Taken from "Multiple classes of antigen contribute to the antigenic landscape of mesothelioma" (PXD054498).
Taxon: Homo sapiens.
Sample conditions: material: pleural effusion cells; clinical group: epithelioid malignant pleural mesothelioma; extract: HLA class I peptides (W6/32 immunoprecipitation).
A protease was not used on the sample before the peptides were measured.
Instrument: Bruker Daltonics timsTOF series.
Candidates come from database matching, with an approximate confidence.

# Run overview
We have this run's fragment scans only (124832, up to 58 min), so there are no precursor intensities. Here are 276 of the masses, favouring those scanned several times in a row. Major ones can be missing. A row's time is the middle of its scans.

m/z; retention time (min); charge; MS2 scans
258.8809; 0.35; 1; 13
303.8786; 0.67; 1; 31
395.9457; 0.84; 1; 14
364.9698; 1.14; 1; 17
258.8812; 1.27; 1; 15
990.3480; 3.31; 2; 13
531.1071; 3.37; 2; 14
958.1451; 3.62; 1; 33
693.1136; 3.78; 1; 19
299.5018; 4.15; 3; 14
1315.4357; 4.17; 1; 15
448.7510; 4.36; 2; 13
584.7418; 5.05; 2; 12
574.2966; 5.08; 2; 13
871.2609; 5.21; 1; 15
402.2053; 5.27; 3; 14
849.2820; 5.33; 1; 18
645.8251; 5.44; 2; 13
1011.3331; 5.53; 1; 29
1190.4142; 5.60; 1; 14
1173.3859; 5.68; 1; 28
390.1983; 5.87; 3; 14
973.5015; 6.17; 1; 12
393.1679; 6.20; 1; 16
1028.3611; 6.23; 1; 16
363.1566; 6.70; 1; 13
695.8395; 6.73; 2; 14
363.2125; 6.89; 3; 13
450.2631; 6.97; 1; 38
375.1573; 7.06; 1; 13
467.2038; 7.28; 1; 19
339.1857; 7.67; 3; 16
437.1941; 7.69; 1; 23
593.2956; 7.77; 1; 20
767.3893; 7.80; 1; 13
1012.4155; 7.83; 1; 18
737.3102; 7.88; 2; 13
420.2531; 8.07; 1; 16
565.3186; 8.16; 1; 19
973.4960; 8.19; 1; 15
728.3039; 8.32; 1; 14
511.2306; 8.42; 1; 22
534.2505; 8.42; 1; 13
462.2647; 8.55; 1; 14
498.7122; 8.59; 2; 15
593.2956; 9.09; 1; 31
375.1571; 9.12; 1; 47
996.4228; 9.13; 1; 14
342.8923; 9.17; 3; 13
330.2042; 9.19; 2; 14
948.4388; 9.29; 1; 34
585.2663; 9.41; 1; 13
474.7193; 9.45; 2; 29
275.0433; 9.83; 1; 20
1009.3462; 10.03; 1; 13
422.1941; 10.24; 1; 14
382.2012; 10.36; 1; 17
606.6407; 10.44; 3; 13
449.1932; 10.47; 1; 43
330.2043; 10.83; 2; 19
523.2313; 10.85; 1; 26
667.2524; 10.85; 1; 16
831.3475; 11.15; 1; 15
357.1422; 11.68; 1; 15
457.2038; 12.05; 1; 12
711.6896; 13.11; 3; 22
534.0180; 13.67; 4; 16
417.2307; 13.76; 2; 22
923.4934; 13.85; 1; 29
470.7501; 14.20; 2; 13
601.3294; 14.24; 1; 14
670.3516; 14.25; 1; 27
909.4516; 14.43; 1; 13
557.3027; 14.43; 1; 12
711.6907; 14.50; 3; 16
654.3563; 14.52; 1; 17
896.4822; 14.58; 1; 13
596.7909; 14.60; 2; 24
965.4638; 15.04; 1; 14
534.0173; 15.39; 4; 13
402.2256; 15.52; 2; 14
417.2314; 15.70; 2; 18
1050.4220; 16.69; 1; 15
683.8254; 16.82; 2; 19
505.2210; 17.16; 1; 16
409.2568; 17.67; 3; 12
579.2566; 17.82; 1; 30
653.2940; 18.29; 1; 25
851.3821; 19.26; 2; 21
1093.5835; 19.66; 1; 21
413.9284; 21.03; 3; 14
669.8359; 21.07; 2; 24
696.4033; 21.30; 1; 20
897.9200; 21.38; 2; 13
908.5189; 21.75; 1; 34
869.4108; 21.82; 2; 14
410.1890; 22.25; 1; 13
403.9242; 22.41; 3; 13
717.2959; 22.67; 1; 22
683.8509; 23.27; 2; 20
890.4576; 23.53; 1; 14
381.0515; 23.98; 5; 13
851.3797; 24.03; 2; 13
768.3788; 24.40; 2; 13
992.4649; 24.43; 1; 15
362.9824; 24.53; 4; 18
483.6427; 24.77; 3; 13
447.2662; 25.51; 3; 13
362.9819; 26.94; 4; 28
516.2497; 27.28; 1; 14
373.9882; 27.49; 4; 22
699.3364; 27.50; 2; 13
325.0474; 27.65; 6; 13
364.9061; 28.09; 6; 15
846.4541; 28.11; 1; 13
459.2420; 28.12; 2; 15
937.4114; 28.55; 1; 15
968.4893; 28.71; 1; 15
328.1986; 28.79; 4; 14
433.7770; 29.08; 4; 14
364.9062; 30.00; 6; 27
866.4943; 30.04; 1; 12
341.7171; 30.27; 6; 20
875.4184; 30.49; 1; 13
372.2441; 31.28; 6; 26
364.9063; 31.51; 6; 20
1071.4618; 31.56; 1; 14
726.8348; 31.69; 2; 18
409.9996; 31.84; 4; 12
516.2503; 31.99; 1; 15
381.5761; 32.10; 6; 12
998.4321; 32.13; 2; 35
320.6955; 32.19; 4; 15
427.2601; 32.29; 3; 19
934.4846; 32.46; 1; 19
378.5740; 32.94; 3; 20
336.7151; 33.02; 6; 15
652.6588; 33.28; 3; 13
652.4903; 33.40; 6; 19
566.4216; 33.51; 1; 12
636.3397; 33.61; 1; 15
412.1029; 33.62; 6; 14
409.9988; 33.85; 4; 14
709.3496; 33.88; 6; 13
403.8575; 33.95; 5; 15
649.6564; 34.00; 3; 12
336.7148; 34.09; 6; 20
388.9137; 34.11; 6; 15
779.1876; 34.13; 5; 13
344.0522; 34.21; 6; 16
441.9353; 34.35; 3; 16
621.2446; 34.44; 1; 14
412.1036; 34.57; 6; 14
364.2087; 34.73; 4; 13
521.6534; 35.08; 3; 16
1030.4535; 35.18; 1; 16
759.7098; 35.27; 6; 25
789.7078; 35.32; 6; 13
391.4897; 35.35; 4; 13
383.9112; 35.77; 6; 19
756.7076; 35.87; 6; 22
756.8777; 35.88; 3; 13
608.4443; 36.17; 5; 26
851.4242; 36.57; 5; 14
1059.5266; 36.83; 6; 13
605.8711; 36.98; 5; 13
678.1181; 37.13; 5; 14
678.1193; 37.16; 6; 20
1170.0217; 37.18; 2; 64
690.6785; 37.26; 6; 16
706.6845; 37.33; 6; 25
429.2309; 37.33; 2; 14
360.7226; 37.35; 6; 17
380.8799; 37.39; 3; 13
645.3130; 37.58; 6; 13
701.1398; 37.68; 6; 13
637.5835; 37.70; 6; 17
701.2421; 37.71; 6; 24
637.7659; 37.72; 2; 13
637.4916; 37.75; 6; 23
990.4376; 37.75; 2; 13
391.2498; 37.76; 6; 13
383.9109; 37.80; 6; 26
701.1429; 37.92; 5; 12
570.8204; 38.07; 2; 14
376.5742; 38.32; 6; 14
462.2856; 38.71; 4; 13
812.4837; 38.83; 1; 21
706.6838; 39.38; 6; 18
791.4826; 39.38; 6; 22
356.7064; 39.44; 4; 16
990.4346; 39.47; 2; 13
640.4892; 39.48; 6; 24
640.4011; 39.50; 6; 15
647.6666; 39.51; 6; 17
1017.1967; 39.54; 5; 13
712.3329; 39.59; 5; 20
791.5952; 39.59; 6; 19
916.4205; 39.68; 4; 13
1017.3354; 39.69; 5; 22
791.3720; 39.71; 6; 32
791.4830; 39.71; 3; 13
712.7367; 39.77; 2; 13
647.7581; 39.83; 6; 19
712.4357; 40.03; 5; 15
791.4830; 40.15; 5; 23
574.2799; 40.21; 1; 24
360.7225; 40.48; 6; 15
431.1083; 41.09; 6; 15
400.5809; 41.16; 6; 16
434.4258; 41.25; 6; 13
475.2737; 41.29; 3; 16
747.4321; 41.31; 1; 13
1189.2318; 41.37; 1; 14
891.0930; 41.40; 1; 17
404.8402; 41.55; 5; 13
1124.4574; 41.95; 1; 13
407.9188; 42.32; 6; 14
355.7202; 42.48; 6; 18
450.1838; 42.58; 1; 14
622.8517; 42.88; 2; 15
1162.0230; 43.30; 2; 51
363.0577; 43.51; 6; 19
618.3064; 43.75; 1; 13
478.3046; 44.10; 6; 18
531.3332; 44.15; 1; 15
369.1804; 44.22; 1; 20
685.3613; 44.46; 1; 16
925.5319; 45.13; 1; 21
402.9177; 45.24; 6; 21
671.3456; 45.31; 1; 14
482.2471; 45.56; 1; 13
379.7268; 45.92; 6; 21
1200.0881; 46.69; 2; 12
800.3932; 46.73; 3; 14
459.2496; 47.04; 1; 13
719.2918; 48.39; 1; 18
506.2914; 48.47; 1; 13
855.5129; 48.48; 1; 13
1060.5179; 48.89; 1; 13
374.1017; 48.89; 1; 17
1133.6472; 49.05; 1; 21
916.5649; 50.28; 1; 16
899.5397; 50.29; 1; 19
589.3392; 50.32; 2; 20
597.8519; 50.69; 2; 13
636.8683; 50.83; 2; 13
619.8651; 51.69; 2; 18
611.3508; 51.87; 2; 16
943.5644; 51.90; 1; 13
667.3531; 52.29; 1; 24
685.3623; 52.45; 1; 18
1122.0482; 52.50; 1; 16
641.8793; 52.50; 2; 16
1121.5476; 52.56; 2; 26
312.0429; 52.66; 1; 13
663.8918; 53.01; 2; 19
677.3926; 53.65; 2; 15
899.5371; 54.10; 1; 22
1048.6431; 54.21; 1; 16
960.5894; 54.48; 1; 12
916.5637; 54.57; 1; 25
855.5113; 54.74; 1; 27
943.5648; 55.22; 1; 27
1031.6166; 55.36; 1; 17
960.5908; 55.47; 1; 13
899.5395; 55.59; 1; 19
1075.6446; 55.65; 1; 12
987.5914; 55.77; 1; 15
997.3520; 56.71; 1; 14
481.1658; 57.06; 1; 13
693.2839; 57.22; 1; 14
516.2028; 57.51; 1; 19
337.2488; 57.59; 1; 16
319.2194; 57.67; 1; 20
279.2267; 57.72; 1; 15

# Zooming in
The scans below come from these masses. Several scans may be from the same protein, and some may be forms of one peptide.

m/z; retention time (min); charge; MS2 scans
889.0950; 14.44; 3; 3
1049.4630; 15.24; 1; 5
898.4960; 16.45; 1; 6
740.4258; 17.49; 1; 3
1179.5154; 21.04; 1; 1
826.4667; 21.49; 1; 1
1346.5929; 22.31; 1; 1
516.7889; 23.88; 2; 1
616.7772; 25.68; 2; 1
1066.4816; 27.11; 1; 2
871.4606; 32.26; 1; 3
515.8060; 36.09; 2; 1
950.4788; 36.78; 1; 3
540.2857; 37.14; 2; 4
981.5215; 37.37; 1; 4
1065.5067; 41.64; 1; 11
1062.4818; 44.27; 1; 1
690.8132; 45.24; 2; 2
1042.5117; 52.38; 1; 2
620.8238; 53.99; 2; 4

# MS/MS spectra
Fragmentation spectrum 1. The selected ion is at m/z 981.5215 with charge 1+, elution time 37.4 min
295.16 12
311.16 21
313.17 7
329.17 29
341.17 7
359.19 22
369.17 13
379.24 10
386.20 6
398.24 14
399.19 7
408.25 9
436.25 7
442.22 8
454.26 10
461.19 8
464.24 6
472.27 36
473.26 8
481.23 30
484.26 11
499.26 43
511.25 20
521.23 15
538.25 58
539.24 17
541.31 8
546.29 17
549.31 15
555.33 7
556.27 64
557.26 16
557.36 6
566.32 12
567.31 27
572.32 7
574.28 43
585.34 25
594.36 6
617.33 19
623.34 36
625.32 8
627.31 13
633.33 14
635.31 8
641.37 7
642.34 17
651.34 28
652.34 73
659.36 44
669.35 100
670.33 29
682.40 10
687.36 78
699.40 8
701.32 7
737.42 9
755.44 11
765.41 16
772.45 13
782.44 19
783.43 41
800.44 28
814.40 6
Peak assignments: y2 (295.16), y3 (408.25), y5 (566.32), b3 (329.17), b6 (574.28), b7 (687.36), b8 (800.44), y6-H2O (635.31), b4-NH3 (399.19), b5-H2O (499.26), b6-H2O (556.27), b6-NH3 (557.26), b7-H2O (669.35), b7-NH3 (670.33), b8-H2O (782.44), b8-NH3 (783.43), a6 (546.29), a7 (659.36), a8 (772.45), ISTG internal (359.19)
Hits:
1) NTISTGLLY (0.98)
Protein: Protein SCAF11 (SCAF11, Q99590)

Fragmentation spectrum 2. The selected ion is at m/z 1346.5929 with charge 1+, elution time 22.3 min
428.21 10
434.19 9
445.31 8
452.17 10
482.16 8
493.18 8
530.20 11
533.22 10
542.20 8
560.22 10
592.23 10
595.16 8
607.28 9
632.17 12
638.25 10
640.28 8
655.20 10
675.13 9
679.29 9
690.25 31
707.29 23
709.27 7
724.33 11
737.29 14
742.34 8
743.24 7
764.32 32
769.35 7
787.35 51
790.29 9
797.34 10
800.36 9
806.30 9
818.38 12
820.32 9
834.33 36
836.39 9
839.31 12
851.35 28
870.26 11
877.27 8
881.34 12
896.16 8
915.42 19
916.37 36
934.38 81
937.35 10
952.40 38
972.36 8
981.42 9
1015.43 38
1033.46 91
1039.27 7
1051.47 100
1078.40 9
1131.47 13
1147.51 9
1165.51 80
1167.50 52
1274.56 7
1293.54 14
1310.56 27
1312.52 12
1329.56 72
Peak assignments: y6 (640.28), y7 (787.35), y8 (915.42), y10 (1131.47), b5 (560.22), b6 (707.29), b7 (764.32), b8 (851.35), b9 (952.40), b10 (1051.47), b11 (1165.51), y7-H2O (769.35), b6-NH3 (690.25), b8-NH3 (834.33), b9-H2O (934.38), b10-H2O (1033.46), b11-H2O (1147.51), a6 (679.29), parent-NH3 (1329.56)
Hits:
1) NTDTQFGSTVNY (0.90)
Protein: Complement receptor type 1 (CR1, P17927)

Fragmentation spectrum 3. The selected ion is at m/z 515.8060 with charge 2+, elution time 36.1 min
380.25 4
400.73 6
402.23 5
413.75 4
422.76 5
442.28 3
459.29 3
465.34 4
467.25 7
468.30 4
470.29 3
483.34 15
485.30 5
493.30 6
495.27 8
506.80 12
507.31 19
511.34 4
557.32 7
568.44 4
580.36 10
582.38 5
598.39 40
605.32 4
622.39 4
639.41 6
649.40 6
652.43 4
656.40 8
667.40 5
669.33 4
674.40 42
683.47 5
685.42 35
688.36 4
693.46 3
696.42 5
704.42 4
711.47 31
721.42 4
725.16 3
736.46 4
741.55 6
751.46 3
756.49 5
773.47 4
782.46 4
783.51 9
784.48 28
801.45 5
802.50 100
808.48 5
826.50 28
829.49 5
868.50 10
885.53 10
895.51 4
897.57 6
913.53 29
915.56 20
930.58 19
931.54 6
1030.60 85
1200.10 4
Peak assignments: y6 (674.40), y7 (802.50), y8 (915.56), b4 (485.30), b5 (598.39), b6 (711.47), b7 (826.50), b7++ (413.75), b8 (913.53), y6-H2O (656.40), y7-H2O (784.48), y8-H2O (897.57), b5-H2O (580.36), b6-H2O (693.46), b7-H2O (808.48), b8-H2O (895.51), a6 (683.47), a8 (885.53), parent-H2O++ (506.80), parent-NH3++ (507.31), parent (1030.60), KILD internal (470.29)
Hits:
1) DIKKILDSV (0.99)
Protein: Large ribosomal subunit protein P2 (RPLP2, P05387)

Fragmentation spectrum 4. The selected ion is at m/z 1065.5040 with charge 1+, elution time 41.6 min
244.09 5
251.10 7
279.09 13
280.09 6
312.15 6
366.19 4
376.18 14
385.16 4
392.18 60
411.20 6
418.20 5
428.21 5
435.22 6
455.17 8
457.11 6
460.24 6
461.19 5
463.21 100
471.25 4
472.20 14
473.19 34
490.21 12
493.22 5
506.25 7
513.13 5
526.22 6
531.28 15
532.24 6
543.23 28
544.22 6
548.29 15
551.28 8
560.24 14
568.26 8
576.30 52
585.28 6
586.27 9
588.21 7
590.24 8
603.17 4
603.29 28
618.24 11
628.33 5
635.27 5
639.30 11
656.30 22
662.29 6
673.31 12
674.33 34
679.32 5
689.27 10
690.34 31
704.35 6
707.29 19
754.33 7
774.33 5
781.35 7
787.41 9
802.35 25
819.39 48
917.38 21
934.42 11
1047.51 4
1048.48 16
Peak assignments: y4 (490.21), y5 (603.29), y6 (674.33), y7 (787.41), b2 (279.09), b3 (392.18), b4 (463.21), b5 (576.30), b6 (690.34), b7 (819.39), b8 (934.42), y4-H2O (472.20), y4-NH3 (473.19), y5-H2O (585.28), y5-NH3 (586.27), b6-NH3 (673.31), b7-NH3 (802.35), b8-NH3 (917.38), a2 (251.10), a4 (435.22), parent-H2O (1047.51), parent-NH3 (1048.48), NE internal (244.09), ALNE internal (428.21), b2 iso1 (280.09)
Hits:
1) DYIALNEDL (0.75)
2) DYLALNEDL (0.25)
The I/L forms fit the peaks equally well.
Protein: HLA class I histocompatibility antigen, A alpha chain (HLA-A, P04439) (or a close relative)

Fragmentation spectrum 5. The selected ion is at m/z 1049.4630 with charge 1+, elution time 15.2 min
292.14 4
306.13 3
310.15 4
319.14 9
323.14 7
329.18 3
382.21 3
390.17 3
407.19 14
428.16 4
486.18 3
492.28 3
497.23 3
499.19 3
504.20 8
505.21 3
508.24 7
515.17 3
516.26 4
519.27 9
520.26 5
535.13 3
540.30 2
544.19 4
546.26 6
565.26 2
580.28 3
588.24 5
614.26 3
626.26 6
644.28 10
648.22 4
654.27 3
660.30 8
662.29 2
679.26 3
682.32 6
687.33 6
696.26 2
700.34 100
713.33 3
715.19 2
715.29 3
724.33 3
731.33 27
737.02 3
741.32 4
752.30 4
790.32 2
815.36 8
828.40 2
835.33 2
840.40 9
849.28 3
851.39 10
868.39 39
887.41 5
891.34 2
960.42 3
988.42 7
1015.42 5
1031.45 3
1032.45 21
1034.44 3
Peak assignments: y2 (319.14), y3 (390.17), y4 (504.20), y6 (700.34), y7 (815.36), b5 (546.26), b6 (660.30), b7 (731.33), b8 (868.39), b7-H2O (713.33), b8-NH3 (851.39), a8 (840.40), parent-H2O (1031.45), parent-NH3 (1032.45), PVNAH internal (519.27), PVNAH internal iso1 (520.26)
Hits:
1) YADPVNAHY (0.99)
Protein: Polypyrimidine tract-binding protein 3 (PTBP3, O95758)

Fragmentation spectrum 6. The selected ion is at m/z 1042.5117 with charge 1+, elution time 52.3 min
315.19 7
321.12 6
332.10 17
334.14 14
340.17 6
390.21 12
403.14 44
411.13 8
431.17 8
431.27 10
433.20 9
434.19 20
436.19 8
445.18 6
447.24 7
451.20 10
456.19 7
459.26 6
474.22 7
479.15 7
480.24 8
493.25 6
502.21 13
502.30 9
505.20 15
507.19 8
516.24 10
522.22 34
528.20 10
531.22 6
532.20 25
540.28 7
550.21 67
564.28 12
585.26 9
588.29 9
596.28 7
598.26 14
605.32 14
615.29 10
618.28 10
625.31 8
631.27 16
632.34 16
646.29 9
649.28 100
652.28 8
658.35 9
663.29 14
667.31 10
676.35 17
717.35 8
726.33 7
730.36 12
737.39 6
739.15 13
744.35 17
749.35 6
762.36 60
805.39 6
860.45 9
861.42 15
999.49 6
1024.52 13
Peak assignments: b3 (332.10), b4 (403.14), b5 (550.21), b6 (649.28), b7 (762.36), b8 (861.42), b5-H2O (532.20), b6-H2O (631.27), b7-H2O (744.35), a5 (522.22), DAF internal (334.14)
Hits:
1) DTDAFVLVY (0.99)
Protein: Ras-like protein family member 10A (RASL10A, Q92737)

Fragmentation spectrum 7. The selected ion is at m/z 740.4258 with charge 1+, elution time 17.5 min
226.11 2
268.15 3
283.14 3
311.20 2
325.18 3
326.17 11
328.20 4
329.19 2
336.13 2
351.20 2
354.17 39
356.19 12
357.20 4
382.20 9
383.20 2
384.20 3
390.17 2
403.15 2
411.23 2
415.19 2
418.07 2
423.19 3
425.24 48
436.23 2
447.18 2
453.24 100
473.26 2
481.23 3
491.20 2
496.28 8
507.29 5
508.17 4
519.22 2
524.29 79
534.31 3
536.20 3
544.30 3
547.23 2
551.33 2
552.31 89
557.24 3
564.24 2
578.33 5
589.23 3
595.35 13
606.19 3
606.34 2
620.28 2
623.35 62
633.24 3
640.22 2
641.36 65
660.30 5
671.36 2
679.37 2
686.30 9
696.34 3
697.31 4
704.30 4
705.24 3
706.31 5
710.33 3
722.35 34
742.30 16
Peak assignments: y6 (473.26), y7 (544.30), y8 (641.36), b3 (268.15), b4 (325.18), b5 (382.20), b6 (453.24), b7 (552.31), b8 (623.35), b7-H2O (534.31), a6 (425.24), a8 (595.35), PAG internal (226.11), PAGG internal (283.14), PAGGA internal (354.17), b5 iso1 (383.20)
Hits:
1) VPAGGAVAV (0.99)
Protein: Large ribosomal subunit protein P2 (RPLP2, P05387)

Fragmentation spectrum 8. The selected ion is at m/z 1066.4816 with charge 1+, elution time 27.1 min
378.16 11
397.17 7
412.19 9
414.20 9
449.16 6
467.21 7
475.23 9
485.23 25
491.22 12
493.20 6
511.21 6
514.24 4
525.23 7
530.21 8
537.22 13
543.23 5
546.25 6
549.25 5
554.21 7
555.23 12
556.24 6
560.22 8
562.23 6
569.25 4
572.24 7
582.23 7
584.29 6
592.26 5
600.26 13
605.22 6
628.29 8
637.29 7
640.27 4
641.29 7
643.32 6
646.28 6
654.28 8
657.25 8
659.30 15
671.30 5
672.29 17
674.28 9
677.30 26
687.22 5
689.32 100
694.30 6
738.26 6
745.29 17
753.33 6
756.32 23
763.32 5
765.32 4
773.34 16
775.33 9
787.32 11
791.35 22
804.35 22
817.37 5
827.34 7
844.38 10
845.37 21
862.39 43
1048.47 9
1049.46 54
Peak assignments: y4 (491.22), y5 (592.26), y6 (689.32), y7 (804.35), b3 (378.16), b4 (475.23), b6 (677.30), b7 (791.35), b8 (862.39), y6-H2O (671.30), y6-NH3 (672.29), y7-NH3 (787.32), b6-H2O (659.30), b7-H2O (773.34), b8-H2O (844.38), b8-NH3 (845.37), parent-H2O (1048.47), parent-NH3 (1049.46), PTTN internal (414.20), PTTNA internal (485.23)
Hits:
1) VYDPTTNAW (0.99)
Protein: Kelch-like protein 2 (KLHL2, O95198)

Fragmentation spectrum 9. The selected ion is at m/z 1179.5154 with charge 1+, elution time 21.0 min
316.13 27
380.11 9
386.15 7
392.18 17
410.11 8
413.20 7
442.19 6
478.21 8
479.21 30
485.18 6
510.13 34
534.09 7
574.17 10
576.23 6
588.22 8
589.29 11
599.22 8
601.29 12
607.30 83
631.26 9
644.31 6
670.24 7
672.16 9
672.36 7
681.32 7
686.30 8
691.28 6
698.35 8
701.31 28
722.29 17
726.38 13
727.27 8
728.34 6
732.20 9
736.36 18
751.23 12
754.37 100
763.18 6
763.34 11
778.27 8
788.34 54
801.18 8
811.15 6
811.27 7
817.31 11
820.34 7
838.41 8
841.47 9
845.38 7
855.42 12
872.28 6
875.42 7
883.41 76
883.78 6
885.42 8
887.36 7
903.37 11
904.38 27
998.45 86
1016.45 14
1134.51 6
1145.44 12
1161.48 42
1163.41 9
Peak assignments: y5 (701.31), y6 (788.34), y7 (903.37), y8 (1016.45), b3 (392.18), b4 (479.21), b5 (607.30), b6 (754.37), b7 (883.41), b8 (998.45), b5-H2O (589.29), b6-H2O (736.36), a6 (726.38), a7 (855.42), parent-H2O (1161.48)
Hits:
1) YIDSKFEDY (0.99)
Protein: Septin-7 (SEPTIN7, Q16181)

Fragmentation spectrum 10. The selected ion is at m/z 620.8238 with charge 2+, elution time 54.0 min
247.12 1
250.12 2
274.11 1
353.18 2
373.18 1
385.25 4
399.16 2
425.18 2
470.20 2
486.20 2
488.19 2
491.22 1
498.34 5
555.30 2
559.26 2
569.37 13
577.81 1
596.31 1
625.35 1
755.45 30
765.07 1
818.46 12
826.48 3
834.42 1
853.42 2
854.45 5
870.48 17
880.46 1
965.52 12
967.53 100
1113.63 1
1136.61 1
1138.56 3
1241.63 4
Peak assignments: y3 (385.25), y4 (498.34), y5 (569.37), y6 (755.45), y7 (870.48), y8 (967.53), b2 (274.11), b4 (486.20), WPD internal (399.16), PDWA internal (470.20)
Hits:
1) SWPDWALPRL (0.99)
Protein: Heat shock protein beta-8 (HSPB8, Q9UJY1)

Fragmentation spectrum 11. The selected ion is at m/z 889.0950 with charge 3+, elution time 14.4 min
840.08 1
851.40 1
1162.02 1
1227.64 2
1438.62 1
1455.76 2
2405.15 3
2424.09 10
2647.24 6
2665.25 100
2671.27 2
Peak assignments: none made
Hits: unknown

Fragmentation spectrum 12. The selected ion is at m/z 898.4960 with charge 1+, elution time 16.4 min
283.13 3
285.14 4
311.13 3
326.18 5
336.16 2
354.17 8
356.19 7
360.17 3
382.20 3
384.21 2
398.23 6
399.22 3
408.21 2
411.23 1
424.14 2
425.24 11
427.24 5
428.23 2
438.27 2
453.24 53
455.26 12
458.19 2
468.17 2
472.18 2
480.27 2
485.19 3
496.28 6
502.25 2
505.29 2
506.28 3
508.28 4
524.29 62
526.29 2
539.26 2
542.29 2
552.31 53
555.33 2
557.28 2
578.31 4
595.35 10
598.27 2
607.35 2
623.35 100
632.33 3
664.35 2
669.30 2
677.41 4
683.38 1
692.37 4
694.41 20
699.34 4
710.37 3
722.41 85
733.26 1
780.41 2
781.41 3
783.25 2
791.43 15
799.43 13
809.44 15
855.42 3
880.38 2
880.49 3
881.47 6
Against scan 7, this peptide measures about 158.07 Da heavier. Recurring here: scan 7's b5, b6, b7 and b8. Moved by the same mass: that scan's y8 to 799.43 (y10 here).
Peak assignments: y10 (799.43), b5 (382.20), b6 (453.24), b7 (552.31), b8 (623.35), b9 (722.41), b10 (809.44), y10-H2O (781.41), b10-H2O (791.43), a8 (595.35), a9 (694.41), parent-H2O (880.49), parent-NH3 (881.47), PAGGA internal (354.17)
Hits:
1) VPAGGAVAVSA (0.99)
Protein: Large ribosomal subunit protein P2 (RPLP2, P05387)

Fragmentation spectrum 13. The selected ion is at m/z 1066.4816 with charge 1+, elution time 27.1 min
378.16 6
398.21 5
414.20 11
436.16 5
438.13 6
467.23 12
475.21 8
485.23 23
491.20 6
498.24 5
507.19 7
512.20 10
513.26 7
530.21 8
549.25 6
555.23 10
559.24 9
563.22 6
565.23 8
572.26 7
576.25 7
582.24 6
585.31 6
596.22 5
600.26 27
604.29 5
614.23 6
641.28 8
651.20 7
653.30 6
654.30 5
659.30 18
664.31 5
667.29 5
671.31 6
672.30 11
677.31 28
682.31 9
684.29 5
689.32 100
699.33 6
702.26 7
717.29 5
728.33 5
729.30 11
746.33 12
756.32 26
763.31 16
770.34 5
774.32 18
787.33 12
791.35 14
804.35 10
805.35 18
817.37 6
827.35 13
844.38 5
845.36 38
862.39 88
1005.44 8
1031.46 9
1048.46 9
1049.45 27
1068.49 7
The same precursor as scan 8 and at about the same time. The peaks in common include that scan's b3, b6, b7, b8, y6 and y7.
Peak assignments: y6 (689.32), y7 (804.35), b3 (378.16), b4 (475.21), b5 (576.25), b6 (677.31), b7 (791.35), b8 (862.39), y6-H2O (671.31), y6-NH3 (672.30), y7-NH3 (787.33), b6-H2O (659.30), b7-NH3 (774.32), b8-H2O (844.38), b8-NH3 (845.36), parent-H2O (1048.46), parent-NH3 (1049.45), PTTN internal (414.20), PTTNA internal (485.23)
Hits:
1) VYDPTTNAW (0.99)
Protein: Kelch-like protein 2 (KLHL2, O95198)

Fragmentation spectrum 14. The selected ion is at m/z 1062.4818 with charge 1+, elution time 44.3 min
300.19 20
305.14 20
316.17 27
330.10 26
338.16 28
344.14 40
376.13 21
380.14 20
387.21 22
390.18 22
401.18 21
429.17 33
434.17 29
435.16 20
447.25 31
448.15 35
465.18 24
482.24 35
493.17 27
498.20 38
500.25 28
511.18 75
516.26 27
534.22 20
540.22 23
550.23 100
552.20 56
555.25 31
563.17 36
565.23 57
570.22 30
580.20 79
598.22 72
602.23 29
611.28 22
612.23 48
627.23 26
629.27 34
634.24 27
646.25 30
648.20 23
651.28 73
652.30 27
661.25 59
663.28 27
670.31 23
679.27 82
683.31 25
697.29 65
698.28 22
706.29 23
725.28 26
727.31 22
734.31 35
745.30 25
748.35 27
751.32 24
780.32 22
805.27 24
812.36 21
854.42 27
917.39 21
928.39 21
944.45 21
Peak assignments: y7 (812.36), b4 (511.18), b5 (598.22), b6 (697.29), y4-H2O (447.25), b4-H2O (493.17), b5-H2O (580.20), b6-H2O (679.27), a5 (570.22), VVT internal (300.19), b6 iso1 (698.28)
Hits:
1) SYMESVVTF (0.99)
Protein: BCAS3 microtubule associated cell migration factor (BCAS3, Q9H6U6)

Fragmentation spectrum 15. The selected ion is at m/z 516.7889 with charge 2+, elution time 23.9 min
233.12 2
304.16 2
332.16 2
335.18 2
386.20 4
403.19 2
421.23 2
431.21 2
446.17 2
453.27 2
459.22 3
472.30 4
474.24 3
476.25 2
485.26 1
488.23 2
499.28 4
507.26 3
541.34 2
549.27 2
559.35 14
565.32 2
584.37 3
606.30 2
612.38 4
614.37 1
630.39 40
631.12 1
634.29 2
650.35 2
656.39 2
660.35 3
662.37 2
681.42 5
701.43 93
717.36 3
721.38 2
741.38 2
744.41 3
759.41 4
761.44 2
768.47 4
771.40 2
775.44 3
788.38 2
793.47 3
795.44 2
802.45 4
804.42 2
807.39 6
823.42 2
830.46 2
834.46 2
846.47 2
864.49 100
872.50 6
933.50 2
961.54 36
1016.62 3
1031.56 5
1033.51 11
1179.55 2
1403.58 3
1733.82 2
Peak assignments: y5 (559.35), y6 (630.39), y7 (701.43), y8 (864.49), y9 (961.54), b3 (332.16), b4 (403.19), b7 (717.36), b8 (830.46), y5-H2O (541.34), y6-H2O (612.38), y8-H2O (846.47), a3 (304.16), a8 (802.45)
Hits:
1) APYAASRLLA (0.99)
Protein: Y+L amino acid transporter 1 (SLC7A7, Q9UM01)

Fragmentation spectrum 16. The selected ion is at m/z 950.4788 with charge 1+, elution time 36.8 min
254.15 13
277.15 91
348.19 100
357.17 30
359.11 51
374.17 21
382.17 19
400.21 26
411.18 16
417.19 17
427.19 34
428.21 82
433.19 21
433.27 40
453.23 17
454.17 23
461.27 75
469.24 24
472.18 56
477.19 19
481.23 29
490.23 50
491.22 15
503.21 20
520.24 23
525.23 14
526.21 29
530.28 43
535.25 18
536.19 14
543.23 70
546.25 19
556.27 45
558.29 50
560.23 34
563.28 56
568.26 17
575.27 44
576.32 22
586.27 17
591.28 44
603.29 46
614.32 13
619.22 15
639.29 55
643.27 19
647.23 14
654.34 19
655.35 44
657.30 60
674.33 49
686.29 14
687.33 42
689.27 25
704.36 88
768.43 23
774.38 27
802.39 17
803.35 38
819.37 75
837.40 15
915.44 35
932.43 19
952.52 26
Peak assignments: y4 (490.23), y5 (603.29), y6 (674.33), b2 (277.15), b3 (348.19), b4 (461.27), b6 (704.36), b7 (819.37), y4-H2O (472.18), y5-NH3 (586.27), y6-NH3 (657.30), b5-NH3 (558.29), b6-NH3 (687.33), a4 (433.27), parent-H2O (932.43), LNE internal (357.17), NED internal (359.11), ALNE internal (428.21)
Hits:
1) YIALNEDL (0.70)
2) YLALNEDL (0.25)
The I/L forms fit the peaks equally well.
Protein: HLA class I histocompatibility antigen, A alpha chain (HLA-A, P04439) (or a close relative)

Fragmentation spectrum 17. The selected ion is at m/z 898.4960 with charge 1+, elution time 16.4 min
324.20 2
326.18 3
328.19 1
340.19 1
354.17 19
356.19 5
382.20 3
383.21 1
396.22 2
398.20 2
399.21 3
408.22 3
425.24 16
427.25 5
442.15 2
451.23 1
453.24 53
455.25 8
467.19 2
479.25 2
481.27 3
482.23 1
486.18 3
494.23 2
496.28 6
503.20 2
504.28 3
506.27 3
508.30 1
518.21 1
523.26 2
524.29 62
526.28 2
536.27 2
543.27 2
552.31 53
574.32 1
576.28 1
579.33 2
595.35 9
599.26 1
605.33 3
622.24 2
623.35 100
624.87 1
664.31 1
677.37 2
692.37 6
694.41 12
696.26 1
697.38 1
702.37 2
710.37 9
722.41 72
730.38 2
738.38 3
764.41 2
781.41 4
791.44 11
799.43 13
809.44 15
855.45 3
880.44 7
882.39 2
Same precursor as scan 12 and at about the same time. Recurring here: scan 12's b5, b6, b7, b8, b9, b10 and y10.
Peak assignments: y7 (574.32), y9 (702.37), y10 (799.43), b5 (382.20), b6 (453.24), b7 (552.31), b8 (623.35), b9 (722.41), b10 (809.44), y10-H2O (781.41), b8-H2O (605.33), b10-H2O (791.44), a8 (595.35), a9 (694.41), PAGGA internal (354.17), b5 iso1 (383.21)
Hits:
1) VPAGGAVAVSA (0.99)
Protein: Large ribosomal subunit protein P2 (RPLP2, P05387)

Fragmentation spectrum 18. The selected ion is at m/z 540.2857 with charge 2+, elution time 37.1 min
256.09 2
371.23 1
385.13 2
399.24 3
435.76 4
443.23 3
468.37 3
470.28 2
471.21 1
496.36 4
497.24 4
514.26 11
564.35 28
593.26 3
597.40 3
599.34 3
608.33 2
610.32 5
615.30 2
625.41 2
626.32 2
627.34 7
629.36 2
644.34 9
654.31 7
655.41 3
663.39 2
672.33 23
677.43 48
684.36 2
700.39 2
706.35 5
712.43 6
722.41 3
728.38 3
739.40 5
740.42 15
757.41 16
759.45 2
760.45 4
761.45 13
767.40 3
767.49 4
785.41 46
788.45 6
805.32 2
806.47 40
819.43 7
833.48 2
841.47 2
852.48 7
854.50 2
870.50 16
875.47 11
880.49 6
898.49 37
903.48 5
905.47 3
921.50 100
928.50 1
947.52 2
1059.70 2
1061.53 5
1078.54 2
Peak assignments: y4 (564.35), y5 (677.43), y6 (806.47), y7 (921.50), b6 (672.33), b7 (785.41), b8 (898.49), y7-H2O (903.48), b4-H2O (385.13), b6-H2O (654.31), b7-H2O (767.40), b8-H2O (880.49), a7 (757.41), a8 (870.50), ELR internal (399.24), LRLL internal (496.36), DELR internal (514.26)
Hits:
1) GTDELRLLY (0.99)
Protein: Ribosomal biogenesis protein LAS1L (LAS1L, Q9Y4W2)

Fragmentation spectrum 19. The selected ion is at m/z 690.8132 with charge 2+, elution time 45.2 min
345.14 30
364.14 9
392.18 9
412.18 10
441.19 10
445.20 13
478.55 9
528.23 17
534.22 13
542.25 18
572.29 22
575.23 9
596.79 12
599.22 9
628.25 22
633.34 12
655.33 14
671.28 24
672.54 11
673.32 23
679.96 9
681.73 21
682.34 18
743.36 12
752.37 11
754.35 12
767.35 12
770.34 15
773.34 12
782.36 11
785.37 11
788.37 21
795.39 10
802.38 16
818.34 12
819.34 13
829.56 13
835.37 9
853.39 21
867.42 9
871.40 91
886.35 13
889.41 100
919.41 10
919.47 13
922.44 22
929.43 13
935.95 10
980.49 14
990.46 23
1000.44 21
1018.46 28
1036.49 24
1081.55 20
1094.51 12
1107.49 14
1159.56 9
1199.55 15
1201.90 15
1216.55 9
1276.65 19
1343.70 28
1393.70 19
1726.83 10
Peak assignments: y2 (345.14), b5 (572.29), b7 (788.37), b8 (889.41), b9 (1036.49), b10 (1199.55), b4-H2O (441.19), b6-H2O (655.33), b7-H2O (770.34), b8-H2O (871.40), b9-H2O (1018.46), TFY internal (412.18)
Hits:
1) TVEELTDTFYY (0.99)
Protein: Protein THEMIS2 (THEMIS2, Q5TEJ8)

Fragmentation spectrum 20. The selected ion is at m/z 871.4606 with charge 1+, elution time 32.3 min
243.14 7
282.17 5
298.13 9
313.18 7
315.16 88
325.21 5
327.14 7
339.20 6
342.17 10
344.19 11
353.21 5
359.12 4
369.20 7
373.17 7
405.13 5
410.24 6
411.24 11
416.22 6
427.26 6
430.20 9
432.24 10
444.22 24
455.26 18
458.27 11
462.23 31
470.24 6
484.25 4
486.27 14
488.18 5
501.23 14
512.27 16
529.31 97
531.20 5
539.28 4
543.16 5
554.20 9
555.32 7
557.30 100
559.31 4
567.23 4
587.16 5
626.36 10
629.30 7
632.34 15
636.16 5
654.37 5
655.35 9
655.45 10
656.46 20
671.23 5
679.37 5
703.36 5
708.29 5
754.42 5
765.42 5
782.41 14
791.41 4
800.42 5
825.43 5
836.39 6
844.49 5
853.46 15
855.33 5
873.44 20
Peak assignments: y3 (315.16), y4 (462.23), y6 (632.34), y7 (703.36), y8 (800.42), b4 (353.21), b5 (410.24), b6 (557.30), b7 (654.37), b8 (782.41), y4-H2O (444.22), b6-H2O (539.28), a6 (529.31), a7 (626.36), a8 (754.42), parent-H2O (853.46), PAIG internal (339.20), GFPQ internal (430.20), PAIGF internal (486.27)
Hits:
1) APAIGFPQA (0.99)
Protein: Polypyrimidine tract-binding protein 3 (PTBP3, O95758)

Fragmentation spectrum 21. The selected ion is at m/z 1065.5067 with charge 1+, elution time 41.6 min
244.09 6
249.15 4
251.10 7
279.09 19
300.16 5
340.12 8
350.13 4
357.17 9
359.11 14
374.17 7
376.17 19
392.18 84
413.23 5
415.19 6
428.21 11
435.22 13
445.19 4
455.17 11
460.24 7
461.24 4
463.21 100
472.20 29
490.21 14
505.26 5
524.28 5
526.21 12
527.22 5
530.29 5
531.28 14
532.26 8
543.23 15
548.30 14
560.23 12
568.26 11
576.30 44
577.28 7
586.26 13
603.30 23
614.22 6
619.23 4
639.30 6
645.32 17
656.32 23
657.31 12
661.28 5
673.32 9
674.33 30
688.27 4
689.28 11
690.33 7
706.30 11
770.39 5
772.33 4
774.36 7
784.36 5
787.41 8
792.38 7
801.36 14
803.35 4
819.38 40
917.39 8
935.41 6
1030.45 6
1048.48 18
Peak assignments: y3 (376.17), y4 (490.21), y5 (603.30), y6 (674.33), y7 (787.41), b2 (279.09), b3 (392.18), b4 (463.21), b5 (576.30), b6 (690.33), b7 (819.38), y4-H2O (472.20), y5-NH3 (586.26), y6-H2O (656.32), y6-NH3 (657.31), y7-NH3 (770.39), b6-NH3 (673.32), b7-H2O (801.36), b8-NH3 (917.39), a2 (251.10), a4 (435.22), a5 (548.30), parent-NH3 (1048.48), NE internal (244.09), NED internal (359.11), ALNE internal (428.21)
Hits:
1) DYIALNEDL (0.75)
2) DYLALNEDL (0.25)
The I/L forms fit the peaks equally well.
Protein: HLA class I histocompatibility antigen, A alpha chain (HLA-A, P04439) (or a close relative)

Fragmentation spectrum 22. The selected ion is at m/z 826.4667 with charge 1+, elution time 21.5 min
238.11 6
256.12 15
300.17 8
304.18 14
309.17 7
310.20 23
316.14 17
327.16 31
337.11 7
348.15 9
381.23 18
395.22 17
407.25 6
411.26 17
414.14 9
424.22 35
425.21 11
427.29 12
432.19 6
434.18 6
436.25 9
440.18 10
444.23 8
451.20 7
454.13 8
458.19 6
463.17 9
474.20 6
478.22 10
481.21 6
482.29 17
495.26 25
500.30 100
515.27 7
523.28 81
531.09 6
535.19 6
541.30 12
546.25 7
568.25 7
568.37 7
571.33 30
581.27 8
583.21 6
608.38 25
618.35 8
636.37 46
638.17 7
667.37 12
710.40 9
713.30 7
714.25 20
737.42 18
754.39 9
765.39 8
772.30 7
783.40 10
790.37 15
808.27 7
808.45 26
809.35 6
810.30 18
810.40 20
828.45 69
Peak assignments: y3 (304.18), y5 (500.30), y6 (571.33), b3 (256.12), b4 (327.16), b5 (424.22), b6 (523.28), b7 (636.37), b8 (737.42), y5-H2O (482.29), b7-H2O (618.35), a7 (608.38), parent-H2O (808.45), PVIT internal (411.26), PAAPV internal (436.25), b5 iso1 (425.21)
Hits:
1) SPAAPVITA (0.99)
Protein: Protein PRRC2C (PRRC2C, Q9Y520)

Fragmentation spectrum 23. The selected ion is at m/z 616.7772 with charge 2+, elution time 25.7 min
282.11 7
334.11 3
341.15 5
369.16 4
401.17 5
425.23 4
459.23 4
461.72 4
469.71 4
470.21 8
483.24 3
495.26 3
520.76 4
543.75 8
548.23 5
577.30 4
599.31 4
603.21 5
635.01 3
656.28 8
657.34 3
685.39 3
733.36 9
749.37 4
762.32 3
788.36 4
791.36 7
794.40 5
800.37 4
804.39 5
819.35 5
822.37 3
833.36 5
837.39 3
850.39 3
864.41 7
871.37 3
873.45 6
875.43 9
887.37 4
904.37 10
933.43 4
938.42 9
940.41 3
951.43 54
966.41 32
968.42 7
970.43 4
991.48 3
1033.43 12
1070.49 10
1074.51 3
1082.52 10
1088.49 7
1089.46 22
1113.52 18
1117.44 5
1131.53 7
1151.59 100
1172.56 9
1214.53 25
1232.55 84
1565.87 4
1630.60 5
Peak assignments: y5 (733.36), y6 (864.41), y7 (951.43), y8 (1088.49), b3 (282.11), b4 (369.16), b6 (656.28), b7 (819.35), b8 (966.41), b9 (1113.52), y7-H2O (933.43), y8-H2O (1070.49), b7-H2O++ (401.17), b9-H2O++ (548.23), a4 (341.15), a7 (791.36), a8 (938.42), parent (1232.55)
Hits:
1) GSHSMRYFFT (0.99)
Protein: HLA class I histocompatibility antigen, A alpha chain (HLA-A, P04439)

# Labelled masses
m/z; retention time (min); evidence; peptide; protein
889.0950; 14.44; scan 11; unassigned; -
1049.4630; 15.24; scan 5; YADPVNAHY; PTBP3
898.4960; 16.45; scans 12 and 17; VPAGGAVAVSA; RPLP2
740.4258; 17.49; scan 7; VPAGGAVAV; RPLP2
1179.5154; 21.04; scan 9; YIDSKFEDY; SEPTIN7
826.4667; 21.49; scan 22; SPAAPVITA; PRRC2C
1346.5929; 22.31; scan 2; NTDTQFGSTVNY; CR1
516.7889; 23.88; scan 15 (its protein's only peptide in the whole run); APYAASRLLA; SLC7A7 (rests on one peptide)
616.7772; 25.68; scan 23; GSHSMRYFFT; HLA-A
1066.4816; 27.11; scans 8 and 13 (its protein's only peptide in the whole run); VYDPTTNAW; KLHL2 (rests on one peptide)
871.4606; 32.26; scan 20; APAIGFPQA; PTBP3
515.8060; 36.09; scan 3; DIKKILDSV; RPLP2
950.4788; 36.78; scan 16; YIALNEDL (I or L uncertain); HLA-A (or a close relative)
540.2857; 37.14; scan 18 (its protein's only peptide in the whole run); GTDELRLLY; LAS1L (rests on one peptide)
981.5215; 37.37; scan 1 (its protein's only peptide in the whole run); NTISTGLLY; SCAF11 (rests on one peptide)
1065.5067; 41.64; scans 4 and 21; DYIALNEDL (I or L uncertain); HLA-A (or a close relative)
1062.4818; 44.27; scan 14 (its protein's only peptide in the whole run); SYMESVVTF; BCAS3 (rests on one peptide)
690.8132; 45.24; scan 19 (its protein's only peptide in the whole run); TVEELTDTFYY; THEMIS2 (rests on one peptide)
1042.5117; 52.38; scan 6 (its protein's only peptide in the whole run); DTDAFVLVY; RASL10A (rests on one peptide)
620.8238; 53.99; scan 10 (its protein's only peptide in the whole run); SWPDWALPRL; HSPB8 (rests on one peptide)

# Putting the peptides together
- Scans 3, 7, 12 and 17: 3 peptides of Large ribosomal subunit protein P2 (RPLP2, P05387). These scans cover residues 22-30 and 65-75 of its 115 residues.
- Scans 4, 16, 21 and 23: 3 peptides of HLA class I histocompatibility antigen, A alpha chain (HLA-A, P04439). These scans cover residues 25-34 and 146-154 of its 365 residues. 2 of the peptides could also come from a close relative.
- Scans 5 and 20: 2 peptides of Polypyrimidine tract-binding protein 3 (PTBP3, O95758). These scans cover residues 226-234 and 312-320 of its 552 residues.